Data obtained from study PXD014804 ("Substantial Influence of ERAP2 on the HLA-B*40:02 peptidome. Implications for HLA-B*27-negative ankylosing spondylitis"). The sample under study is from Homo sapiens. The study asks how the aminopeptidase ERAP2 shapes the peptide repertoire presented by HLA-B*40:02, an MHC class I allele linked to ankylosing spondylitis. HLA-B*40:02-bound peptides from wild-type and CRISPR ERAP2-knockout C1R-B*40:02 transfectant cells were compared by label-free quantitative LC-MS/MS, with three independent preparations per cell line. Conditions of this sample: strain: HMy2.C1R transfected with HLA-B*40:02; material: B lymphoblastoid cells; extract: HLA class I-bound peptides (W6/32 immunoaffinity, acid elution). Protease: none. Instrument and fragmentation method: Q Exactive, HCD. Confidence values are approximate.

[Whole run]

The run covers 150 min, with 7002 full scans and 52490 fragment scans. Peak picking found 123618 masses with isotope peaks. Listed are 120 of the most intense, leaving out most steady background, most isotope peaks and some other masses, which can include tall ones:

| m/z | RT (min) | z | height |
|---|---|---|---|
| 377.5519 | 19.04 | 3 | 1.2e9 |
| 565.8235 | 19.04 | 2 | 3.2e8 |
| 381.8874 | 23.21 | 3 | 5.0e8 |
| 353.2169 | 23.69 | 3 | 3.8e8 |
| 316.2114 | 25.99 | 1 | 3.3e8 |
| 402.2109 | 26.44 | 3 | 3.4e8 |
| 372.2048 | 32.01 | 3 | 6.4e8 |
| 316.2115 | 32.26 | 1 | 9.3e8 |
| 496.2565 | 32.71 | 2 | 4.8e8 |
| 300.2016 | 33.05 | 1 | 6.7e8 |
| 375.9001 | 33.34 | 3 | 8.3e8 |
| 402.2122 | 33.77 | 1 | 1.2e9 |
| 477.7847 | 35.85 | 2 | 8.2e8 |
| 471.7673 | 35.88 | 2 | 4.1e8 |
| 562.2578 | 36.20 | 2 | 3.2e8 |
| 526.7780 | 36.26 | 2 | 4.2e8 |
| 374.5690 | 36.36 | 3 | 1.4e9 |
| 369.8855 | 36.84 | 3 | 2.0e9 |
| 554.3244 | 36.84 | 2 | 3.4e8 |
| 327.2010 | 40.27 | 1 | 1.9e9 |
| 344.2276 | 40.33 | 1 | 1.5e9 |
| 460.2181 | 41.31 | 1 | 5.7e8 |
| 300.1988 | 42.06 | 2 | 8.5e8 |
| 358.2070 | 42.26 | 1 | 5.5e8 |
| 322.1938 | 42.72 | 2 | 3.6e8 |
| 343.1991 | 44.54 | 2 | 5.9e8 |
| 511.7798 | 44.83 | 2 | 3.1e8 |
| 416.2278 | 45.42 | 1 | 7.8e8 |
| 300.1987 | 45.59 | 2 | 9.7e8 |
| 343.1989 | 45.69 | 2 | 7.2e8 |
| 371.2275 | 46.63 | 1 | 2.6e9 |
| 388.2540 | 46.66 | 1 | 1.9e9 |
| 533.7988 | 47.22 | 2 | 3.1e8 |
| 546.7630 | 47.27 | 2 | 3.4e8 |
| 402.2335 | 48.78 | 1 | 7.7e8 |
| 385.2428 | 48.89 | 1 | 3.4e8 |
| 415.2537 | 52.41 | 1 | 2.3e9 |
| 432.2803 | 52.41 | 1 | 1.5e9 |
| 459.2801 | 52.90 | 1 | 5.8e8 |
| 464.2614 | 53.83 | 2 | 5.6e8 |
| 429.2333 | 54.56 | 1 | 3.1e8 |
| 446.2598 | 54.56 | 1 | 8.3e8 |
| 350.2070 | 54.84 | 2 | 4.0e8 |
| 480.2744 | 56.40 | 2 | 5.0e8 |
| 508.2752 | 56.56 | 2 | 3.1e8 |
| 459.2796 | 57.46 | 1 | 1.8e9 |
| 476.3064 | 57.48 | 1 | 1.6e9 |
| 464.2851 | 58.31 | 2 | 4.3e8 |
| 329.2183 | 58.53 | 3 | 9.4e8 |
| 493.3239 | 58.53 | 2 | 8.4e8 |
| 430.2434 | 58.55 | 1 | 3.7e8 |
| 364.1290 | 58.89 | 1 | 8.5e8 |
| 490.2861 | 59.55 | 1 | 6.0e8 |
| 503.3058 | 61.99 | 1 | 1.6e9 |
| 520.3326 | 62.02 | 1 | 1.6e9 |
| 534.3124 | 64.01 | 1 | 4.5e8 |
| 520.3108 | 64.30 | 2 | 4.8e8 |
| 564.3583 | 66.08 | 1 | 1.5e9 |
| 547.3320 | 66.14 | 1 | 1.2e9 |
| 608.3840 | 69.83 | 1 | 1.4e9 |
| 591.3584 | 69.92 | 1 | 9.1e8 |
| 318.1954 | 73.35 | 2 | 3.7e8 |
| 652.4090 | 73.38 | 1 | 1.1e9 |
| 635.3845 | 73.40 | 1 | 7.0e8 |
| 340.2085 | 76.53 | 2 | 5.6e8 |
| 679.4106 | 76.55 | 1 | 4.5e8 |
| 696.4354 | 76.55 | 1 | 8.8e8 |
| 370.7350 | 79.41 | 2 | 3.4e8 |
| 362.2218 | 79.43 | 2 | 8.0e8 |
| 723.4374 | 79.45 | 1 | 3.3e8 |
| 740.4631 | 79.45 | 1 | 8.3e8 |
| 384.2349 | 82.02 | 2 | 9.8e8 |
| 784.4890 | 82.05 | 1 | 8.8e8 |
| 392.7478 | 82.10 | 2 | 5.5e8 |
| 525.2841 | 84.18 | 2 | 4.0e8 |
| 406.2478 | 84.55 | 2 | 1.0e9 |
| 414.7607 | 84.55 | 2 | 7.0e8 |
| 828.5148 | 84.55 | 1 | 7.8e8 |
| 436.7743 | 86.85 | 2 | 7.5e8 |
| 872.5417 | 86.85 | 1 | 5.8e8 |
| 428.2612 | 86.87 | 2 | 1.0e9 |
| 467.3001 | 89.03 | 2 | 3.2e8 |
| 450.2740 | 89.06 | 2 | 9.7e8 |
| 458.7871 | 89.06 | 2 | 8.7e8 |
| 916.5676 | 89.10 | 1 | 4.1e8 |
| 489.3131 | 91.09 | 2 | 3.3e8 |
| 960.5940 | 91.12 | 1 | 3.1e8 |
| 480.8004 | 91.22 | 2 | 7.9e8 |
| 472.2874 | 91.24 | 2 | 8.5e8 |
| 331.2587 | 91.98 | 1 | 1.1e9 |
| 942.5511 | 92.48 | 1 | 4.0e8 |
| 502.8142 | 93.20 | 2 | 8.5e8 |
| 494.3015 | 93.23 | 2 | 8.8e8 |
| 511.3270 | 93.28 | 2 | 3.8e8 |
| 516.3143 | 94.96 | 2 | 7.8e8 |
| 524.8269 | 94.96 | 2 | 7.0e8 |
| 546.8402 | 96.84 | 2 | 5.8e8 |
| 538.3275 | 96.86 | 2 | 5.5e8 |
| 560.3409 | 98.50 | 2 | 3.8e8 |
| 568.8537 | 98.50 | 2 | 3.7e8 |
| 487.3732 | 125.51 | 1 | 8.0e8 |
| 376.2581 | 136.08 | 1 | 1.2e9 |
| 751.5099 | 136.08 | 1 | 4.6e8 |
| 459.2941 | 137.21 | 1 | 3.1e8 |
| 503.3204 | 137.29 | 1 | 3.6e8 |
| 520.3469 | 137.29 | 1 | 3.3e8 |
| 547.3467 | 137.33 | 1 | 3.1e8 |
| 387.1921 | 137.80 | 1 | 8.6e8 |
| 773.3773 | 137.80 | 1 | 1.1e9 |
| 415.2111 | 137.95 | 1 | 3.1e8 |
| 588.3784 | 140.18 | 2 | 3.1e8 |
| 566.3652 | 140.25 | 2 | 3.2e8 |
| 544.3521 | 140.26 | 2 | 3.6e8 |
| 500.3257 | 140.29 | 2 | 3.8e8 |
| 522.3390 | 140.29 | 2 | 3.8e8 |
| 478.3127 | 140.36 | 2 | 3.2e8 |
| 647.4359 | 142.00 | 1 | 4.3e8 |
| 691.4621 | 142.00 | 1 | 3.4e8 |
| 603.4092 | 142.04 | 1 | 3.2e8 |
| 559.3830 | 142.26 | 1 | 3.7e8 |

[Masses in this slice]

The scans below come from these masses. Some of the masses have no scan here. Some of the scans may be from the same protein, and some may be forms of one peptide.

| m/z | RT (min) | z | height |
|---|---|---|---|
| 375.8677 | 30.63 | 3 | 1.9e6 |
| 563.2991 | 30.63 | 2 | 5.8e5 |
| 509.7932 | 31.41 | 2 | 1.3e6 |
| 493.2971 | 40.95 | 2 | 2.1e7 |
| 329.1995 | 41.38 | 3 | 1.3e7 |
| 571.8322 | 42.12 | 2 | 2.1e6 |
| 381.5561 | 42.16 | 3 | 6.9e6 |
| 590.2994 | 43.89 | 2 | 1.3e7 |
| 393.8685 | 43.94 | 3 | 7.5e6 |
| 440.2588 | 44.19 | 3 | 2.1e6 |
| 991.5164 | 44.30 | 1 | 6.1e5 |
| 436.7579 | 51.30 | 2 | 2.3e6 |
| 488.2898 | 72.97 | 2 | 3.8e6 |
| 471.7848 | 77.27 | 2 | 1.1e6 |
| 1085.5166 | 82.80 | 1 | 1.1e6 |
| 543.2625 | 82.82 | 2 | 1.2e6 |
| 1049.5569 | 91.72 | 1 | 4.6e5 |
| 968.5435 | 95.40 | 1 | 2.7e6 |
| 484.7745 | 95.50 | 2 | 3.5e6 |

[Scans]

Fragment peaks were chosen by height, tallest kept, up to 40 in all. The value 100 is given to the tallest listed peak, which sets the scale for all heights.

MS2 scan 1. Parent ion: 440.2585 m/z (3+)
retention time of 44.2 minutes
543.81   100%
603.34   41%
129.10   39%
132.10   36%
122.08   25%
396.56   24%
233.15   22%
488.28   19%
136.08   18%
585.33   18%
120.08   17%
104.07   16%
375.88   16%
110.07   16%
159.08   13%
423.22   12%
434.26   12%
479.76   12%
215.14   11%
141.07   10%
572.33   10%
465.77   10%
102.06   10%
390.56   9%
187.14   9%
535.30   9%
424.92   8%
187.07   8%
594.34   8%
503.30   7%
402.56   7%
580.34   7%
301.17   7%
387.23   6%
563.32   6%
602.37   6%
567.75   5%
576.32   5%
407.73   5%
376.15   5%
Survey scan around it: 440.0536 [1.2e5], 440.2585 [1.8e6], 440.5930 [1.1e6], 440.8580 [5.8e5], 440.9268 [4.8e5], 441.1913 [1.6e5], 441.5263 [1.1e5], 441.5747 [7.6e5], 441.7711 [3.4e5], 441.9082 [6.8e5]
Labelled peaks: y1 (132.10), y2 (233.15), b7(2+) (423.22), b8(2+) (479.76), b9(2+) (543.81), b10(2+) (594.34), y2-H2O (215.14), b9-NH3(2+) (535.30), b10-H2O(2+) (585.33), prec-H2O(3+) (434.26), immonium E (102.06), immonium F (120.08)
Putative IDs:
* REAAFRNIKTI [90%]
Source protein: Small ribosomal subunit protein uS7 (RPS5, P46782)

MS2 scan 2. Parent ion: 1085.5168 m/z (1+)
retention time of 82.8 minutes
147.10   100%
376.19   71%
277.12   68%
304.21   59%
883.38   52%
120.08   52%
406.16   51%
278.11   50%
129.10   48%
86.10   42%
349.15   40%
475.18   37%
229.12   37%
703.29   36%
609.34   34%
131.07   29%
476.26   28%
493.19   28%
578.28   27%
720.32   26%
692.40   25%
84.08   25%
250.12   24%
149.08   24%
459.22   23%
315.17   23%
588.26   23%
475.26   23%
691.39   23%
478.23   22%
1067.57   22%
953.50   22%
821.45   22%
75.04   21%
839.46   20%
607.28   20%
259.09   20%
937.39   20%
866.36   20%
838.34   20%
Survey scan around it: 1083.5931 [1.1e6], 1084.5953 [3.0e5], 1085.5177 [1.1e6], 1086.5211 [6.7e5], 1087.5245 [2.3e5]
Labelled peaks: b2 (277.12), b3 (406.16), b4 (493.19), b6 (720.32), b7 (883.38), b4-H2O (475.18), b5-H2O (588.26), b6-NH3 (703.29), b7-NH3 (866.36), b8-NH3 (937.39), internal SLN (315.17), internal NYA (349.15), internal SLNY (478.23), immonium L/I (86.10), immonium F (120.08)
Putative IDs:
* FEESLNYAL [99%]
Source protein: 26S proteasome non-ATPase regulatory subunit 1 (PSMD1, Q99460)

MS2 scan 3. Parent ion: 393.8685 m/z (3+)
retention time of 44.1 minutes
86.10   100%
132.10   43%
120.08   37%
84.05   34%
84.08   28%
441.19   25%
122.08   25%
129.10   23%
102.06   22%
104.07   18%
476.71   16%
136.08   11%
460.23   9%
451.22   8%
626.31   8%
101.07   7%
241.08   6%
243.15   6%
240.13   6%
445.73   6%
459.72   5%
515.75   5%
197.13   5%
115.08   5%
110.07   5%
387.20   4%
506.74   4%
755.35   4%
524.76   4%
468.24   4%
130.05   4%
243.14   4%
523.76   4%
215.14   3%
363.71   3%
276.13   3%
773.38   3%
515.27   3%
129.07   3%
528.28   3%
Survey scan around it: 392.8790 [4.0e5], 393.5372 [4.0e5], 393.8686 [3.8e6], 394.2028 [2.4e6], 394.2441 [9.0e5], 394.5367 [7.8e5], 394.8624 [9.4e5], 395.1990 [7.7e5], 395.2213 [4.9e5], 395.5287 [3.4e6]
Labelled peaks: y1 (132.10), b7(2+) (460.23), b8(2+) (524.76), y2-H2O (243.14), b2-H2O (240.13), b6-NH3 (773.38), b6-NH3(2+) (387.20), b7-H2O(2+) (451.22), b8-H2O(2+) (515.75), internal FQ (276.13), immonium E-H2O (84.05), immonium K-NH3 (84.08), immonium L/I (86.10), immonium Q (101.07), immonium E (102.06), immonium F (120.08)
Putative IDs:
* KEKEFQEEL [90%]
Source protein: Centromere protein F (CENPF, P49454)

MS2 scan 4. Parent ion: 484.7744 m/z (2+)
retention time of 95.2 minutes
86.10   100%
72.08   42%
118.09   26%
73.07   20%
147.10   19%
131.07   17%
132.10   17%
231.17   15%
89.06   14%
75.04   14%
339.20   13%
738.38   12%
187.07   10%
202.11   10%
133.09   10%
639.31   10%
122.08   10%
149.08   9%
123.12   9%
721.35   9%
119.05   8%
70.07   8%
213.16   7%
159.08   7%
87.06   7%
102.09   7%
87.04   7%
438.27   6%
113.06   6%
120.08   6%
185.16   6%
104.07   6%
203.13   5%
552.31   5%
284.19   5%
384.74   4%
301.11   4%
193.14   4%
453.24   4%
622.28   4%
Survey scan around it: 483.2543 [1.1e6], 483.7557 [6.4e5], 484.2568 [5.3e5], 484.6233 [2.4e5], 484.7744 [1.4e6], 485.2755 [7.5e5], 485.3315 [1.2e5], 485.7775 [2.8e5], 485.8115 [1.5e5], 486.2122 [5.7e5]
Labelled peaks: y1 (118.09), y2 (231.17), b2 (187.07), b3 (301.11), b6 (639.31), b7 (738.38), y2-H2O (213.16), b6-NH3 (622.28), b7-NH3 (721.35), a2 (159.08), internal PLQ (339.20), internal PLQV (438.27), internal NPLQ (453.24), immonium P (70.07), immonium V (72.08), immonium L/I (86.10), immonium N (87.06)
Putative IDs:
* GENPLQVLV [99%]
Source protein: Small ribosomal subunit protein uS7 (RPS5, P46782)

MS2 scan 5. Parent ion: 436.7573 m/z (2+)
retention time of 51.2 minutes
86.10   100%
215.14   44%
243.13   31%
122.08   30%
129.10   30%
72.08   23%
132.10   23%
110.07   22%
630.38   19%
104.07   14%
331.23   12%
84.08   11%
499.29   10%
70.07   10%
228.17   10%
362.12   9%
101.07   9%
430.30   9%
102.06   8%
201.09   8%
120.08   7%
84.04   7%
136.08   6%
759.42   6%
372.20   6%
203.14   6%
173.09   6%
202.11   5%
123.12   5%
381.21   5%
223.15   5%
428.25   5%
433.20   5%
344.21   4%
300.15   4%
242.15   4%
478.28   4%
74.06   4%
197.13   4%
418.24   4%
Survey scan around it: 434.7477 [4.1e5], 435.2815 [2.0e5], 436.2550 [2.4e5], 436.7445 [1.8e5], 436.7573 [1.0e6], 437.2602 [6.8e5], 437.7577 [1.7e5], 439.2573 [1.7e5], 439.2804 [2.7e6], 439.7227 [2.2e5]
Labelled peaks: y1 (132.10), y2 (203.14), y3 (331.23), y4 (430.30), y6 (630.38), y7 (759.42), b2 (243.13), a2 (215.14), internal EA-CO (173.09), internal EA (201.09), internal VK (228.17), internal AEV (300.15), internal AEVK (428.25), immonium V (72.08), immonium E-H2O (84.04), immonium K-NH3 (84.08), immonium L/I (86.10), immonium E (102.06)
Putative IDs:
* LEAEVKAL [99%]
Source protein: Centromere protein F (CENPF, P49454)

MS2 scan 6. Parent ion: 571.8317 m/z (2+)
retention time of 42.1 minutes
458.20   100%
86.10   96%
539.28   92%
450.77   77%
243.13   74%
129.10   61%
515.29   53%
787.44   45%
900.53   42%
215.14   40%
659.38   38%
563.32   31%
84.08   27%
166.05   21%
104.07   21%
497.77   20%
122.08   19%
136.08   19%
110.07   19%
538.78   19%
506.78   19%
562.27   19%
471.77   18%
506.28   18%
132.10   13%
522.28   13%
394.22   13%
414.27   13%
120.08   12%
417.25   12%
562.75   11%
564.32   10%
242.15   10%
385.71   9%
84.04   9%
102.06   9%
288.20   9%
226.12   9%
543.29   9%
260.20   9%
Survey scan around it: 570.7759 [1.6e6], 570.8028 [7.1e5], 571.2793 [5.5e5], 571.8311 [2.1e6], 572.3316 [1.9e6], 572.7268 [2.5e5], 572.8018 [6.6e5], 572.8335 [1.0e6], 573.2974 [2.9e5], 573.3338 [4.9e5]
Labelled peaks: y1 (132.10), y2 (288.20), y3 (417.25), y5 (659.38), y6 (787.44), y6(2+) (394.22), y7 (900.53), y7(2+) (450.77), y8(2+) (515.29), b2 (243.13), b8(2+) (506.28), y6-NH3(2+) (385.71), b8-NH3(2+) (497.77), a2 (215.14), internal IQ (242.15), immonium E-H2O (84.04), immonium K-NH3 (84.08), immonium L/I (86.10), immonium E (102.06), b8(2+) M+1 (506.78)
Putative IDs:
* LEIQNKERL [99%]
Source protein: Centromere protein P (CENPP, Q6IPU0)

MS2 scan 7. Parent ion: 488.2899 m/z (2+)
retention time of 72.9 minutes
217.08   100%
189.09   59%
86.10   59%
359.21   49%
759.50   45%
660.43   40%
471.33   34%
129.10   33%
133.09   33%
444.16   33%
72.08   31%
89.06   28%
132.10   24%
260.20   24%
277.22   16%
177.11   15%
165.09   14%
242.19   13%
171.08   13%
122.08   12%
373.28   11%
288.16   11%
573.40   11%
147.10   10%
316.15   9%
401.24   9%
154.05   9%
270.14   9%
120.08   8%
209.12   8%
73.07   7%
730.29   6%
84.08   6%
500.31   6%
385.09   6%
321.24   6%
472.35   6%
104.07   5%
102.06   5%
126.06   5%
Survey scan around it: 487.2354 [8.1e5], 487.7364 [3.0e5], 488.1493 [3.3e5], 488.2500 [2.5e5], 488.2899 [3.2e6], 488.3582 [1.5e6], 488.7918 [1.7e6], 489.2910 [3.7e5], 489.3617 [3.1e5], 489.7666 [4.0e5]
Labelled peaks: y1 (132.10), y2 (260.20), y3 (373.28), y4 (472.35), y5 (573.40), y6 (660.43), y7 (759.50), b2 (217.08), b3 (316.15), y2-H2O (242.19), a2 (189.09), a3 (288.16), internal STVL (401.24), immonium V (72.08), immonium K-NH3 (84.08), immonium L/I (86.10), immonium E (102.06)
Putative IDs:
* SEVSTVLKL [99%]
Source protein: Serine/threonine-protein kinase N1 (PKN1, Q16512)

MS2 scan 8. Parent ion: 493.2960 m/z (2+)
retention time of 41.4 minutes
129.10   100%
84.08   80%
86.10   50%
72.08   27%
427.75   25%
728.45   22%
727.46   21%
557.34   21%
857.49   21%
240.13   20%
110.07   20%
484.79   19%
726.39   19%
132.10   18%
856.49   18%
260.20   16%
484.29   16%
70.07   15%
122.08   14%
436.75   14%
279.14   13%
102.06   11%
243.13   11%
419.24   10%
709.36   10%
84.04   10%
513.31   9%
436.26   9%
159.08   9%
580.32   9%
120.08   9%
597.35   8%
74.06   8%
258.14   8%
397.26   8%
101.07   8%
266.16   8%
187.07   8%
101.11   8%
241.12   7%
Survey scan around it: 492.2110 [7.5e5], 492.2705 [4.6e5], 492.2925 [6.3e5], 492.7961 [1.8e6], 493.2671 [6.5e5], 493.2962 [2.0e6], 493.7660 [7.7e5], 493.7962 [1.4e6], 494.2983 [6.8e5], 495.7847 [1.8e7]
Labelled peaks: y1 (132.10), y2 (260.20), y3 (397.26), y6 (728.45), y7 (857.49), b2 (258.14), b6 (726.39), b7(2+) (427.75), b2-H2O (240.13), b2-NH3 (241.12), b6-NH3 (709.36), b7-NH3(2+) (419.24), a1 (101.11), prec-H2O(2+) (484.29), prec-NH3(2+) (484.79), internal HK (266.16), immonium E-H2O (84.04), immonium K-NH3 (84.08), immonium L/I (86.10), immonium E (102.06), immonium H (110.07), immonium F (120.08)
Putative IDs:
* KEFALHKL [99%]
Source protein: 26S proteasome non-ATPase regulatory subunit 1 (PSMD1, Q99460)

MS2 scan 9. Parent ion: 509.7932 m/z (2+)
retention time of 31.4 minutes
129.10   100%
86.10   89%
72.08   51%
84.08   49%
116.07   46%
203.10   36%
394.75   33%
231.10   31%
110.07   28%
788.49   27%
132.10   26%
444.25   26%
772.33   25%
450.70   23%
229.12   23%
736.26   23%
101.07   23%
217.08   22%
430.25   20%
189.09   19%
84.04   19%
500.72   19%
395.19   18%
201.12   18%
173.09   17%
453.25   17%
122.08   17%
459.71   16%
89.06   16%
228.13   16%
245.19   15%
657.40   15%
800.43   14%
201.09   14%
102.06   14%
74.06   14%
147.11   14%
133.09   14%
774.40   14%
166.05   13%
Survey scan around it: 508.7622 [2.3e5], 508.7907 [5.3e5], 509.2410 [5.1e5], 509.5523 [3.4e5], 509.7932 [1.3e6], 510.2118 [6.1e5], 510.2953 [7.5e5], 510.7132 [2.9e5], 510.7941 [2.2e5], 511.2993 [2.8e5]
Labelled peaks: y1 (132.10), y2 (245.19), y7 (788.49), y7(2+) (394.75), b2 (231.10), b7 (774.40), b8(2+) (444.25), a1 (74.06), a2 (203.10), immonium E-H2O (84.04), immonium K-NH3 (84.08), immonium L/I (86.10), immonium E (102.06)
Putative IDs:
* TEKESKALL [90%]
Source protein: Centromere protein F (CENPF, P49454)

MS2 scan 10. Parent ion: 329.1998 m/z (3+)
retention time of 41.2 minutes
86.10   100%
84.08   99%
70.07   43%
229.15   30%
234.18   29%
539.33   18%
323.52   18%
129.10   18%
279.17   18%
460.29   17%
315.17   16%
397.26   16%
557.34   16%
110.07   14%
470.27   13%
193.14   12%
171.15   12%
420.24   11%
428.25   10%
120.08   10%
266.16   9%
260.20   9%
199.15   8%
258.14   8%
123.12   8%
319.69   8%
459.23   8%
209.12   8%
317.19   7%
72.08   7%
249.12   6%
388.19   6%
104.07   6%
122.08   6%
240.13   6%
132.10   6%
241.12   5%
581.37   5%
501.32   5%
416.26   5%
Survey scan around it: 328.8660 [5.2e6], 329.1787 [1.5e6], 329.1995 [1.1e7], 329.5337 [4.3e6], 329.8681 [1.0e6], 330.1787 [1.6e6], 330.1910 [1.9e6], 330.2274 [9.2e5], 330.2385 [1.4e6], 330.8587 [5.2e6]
Same neutral mass as scan 8, in a different charge state and at about the same time. Shared peaks include that scan's b2, y1, y2 and y3.
Labelled peaks: y1 (132.10), y2 (260.20), y3 (397.26), y5 (581.37), b2 (258.14), y7-H2O(2+) (420.24), b2-H2O (240.13), b2-NH3 (241.12), b3-NH3 (388.19), b4-NH3 (459.23), prec-NH3(3+) (323.52), immonium K-NH3 (84.08), immonium L/I (86.10), immonium H (110.07), immonium F (120.08)
Putative IDs:
* KEFALHKL [99%]
Source protein: 26S proteasome non-ATPase regulatory subunit 1 (PSMD1, Q99460)

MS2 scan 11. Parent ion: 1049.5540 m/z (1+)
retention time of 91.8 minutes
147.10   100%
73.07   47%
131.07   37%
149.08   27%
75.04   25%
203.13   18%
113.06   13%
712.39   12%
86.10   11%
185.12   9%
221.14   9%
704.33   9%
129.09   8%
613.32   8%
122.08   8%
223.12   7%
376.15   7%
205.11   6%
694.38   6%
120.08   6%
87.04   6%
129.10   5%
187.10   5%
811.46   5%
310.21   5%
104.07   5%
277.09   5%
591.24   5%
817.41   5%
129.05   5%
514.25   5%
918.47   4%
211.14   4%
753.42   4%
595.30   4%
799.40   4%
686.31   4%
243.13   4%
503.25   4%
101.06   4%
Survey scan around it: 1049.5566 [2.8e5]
Labelled peaks: b2 (277.09), b3 (376.15), b6 (591.24), b7 (704.33), b8 (817.41), b9 (918.47), b7-H2O (686.31), b8-CH4SO (753.42), b8-H2O (799.40), immonium L/I (86.10)
Putative IDs:
* M[Oxidation]EVGSALLTL [90%]
Source protein: Striatin-4 (STRN4, Q9NRL3)

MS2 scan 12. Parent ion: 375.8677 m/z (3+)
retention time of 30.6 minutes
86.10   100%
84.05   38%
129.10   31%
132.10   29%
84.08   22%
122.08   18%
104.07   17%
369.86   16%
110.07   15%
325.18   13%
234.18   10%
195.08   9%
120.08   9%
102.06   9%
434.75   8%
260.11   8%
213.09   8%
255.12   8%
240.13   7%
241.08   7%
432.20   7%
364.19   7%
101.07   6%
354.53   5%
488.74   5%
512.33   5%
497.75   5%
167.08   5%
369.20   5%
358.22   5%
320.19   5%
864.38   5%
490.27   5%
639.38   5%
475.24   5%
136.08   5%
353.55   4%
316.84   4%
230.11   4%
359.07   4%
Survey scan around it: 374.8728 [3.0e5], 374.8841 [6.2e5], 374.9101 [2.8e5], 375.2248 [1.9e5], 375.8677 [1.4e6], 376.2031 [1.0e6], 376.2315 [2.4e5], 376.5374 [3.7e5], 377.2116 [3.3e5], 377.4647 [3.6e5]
Labelled peaks: y1 (132.10), y5 (639.38), y5(2+) (320.19), y7(2+) (434.75), b8(2+) (497.75), b2-NH3 (241.08), b7-NH3 (864.38), b7-H2O(2+) (432.20), b8-H2O(2+) (488.74), a1 (101.07), a2 (230.11), prec-H2O(3+) (369.86), immonium E-H2O (84.05), immonium K-NH3 (84.08), immonium L/I (86.10), immonium E (102.06), immonium H (110.07)
Putative IDs:
* QETQHEKIL [90%]
Source protein: 26S proteasome non-ATPase regulatory subunit 1 (PSMD1, Q99460)

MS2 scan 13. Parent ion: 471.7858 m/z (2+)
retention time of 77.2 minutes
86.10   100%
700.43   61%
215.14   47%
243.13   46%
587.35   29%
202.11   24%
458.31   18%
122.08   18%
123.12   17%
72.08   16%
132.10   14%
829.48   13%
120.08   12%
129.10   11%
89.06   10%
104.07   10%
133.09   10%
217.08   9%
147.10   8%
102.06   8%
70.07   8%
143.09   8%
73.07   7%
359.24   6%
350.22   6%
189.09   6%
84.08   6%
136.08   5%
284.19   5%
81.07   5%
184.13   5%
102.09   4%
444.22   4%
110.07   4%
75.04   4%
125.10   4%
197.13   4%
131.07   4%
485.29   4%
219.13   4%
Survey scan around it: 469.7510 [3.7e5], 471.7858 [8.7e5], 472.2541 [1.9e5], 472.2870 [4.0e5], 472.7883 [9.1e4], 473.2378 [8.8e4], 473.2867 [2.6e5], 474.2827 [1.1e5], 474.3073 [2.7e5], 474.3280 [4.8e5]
Labelled peaks: y1 (132.10), y3 (359.24), y4 (458.31), y5 (587.35), y6 (700.43), y7 (829.48), b2 (243.13), a2 (215.14), immonium V (72.08), immonium L/I (86.10), immonium E (102.06)
Putative IDs:
* LELEVARL [95%]
Source protein: Centromere protein F (CENPF, P49454)

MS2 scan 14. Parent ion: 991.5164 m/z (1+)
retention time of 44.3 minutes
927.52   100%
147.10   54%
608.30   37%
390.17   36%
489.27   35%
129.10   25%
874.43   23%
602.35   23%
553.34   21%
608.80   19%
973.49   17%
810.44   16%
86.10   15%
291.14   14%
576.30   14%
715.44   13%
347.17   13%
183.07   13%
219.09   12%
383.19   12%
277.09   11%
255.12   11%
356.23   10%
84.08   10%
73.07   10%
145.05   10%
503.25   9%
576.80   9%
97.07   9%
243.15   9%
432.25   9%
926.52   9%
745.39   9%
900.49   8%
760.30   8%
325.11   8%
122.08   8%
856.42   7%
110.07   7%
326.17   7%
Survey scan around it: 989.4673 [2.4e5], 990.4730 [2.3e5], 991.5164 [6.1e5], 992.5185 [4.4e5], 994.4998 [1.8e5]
Labelled peaks: y4 (432.25), y5 (489.27), y6 (602.35), y7 (715.44), b2 (277.09), b3 (390.17), b4 (503.25), b7 (745.39), b8 (874.43), b3-CH4SO (326.17), b8-CH4SO (810.44), b8-H2O (856.42), prec-CH4SO (927.52), internal IGGK (356.23), immonium K-NH3 (84.08), immonium L/I (86.10)
Putative IDs:
* M[Oxidation]EIIGGKEV [99%]
Source protein: Granzyme K (GZMK, P49863)

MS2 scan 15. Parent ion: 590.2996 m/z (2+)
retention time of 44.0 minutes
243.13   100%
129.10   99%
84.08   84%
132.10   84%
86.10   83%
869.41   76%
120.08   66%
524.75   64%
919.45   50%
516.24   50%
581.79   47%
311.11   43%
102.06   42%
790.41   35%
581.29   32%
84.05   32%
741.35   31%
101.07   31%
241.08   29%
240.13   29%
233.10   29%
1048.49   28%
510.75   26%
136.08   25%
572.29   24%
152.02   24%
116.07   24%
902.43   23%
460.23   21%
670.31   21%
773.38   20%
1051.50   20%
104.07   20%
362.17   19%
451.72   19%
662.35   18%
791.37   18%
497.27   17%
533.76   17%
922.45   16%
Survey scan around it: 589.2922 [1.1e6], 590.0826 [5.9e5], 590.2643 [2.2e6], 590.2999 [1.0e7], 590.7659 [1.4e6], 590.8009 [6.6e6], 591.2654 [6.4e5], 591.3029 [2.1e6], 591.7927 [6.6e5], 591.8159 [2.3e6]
Same neutral mass as scan 3, in a different charge state and at about the same time. Recurring here: that scan's b7(2+), b8(2+) and y1.
Labelled peaks: y1 (132.10), y7 (922.45), y8 (1051.50), b5 (662.35), b6 (790.41), b7 (919.45), b7(2+) (460.23), b8 (1048.49), b8(2+) (524.75), y2-H2O (243.13), b2-H2O (240.13), b4-H2O (497.27), b6-NH3 (773.38), b7-NH3 (902.43), b7-NH3(2+) (451.72), b8-NH3(2+) (516.24), prec-H2O(2+) (581.29), prec-NH3(2+) (581.79), immonium E-H2O (84.05), immonium K-NH3 (84.08), immonium L/I (86.10), immonium Q (101.07), immonium E (102.06), immonium F (120.08)
Putative IDs:
* KEKEFQEEL [99%]
Source protein: Centromere protein F (CENPF, P49454)

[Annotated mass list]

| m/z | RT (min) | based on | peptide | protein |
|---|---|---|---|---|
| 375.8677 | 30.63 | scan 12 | QETQHEKIL | PSMD1 |
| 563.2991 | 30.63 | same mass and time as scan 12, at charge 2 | QETQHEKIL | PSMD1 |
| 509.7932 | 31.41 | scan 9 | TEKESKALL | CENPF |
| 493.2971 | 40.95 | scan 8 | KEFALHKL | PSMD1 |
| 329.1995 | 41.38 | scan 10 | KEFALHKL | PSMD1 |
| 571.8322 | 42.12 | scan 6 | LEIQNKERL | CENPP |
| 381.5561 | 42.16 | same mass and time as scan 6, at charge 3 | LEIQNKERL | CENPP |
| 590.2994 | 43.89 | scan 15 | KEKEFQEEL | CENPF |
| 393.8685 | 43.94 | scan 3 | KEKEFQEEL | CENPF |
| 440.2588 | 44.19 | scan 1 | REAAFRNIKTI | RPS5 |
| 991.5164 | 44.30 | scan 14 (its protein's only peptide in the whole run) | M[Oxidation]EIIGGKEV | GZMK (rests on one peptide) |
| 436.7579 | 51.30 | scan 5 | LEAEVKAL | CENPF |
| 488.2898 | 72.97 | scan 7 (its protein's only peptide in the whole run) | SEVSTVLKL | PKN1 (rests on one peptide) |
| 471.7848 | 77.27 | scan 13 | LELEVARL | CENPF |
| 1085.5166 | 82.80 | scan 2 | FEESLNYAL | PSMD1 |
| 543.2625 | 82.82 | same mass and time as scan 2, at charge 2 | FEESLNYAL | PSMD1 |
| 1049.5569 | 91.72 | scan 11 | M[Oxidation]EVGSALLTL | STRN4 |
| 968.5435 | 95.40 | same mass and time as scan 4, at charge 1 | GENPLQVLV | RPS5 |
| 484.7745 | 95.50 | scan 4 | GENPLQVLV | RPS5 |

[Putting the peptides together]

- Scans 1 and 4: 2 peptides of Small ribosomal subunit protein uS7 (RPS5, P46782). These scans cover residues 105-113 and 159-169 of its 204 residues.
- Scans 2, 8, 10 and 12: 3 peptides of 26S proteasome non-ATPase regulatory subunit 1 (PSMD1, Q99460). These scans cover residues 20-27, 74-82 and 537-545 of its 953 residues.
- Scans 3, 5, 9, 13 and 15: 4 peptides of Centromere protein F (CENPF, P49454). These scans cover residues 181-188, 392-400, 591-599 and 1636-1643 of its 3114 residues.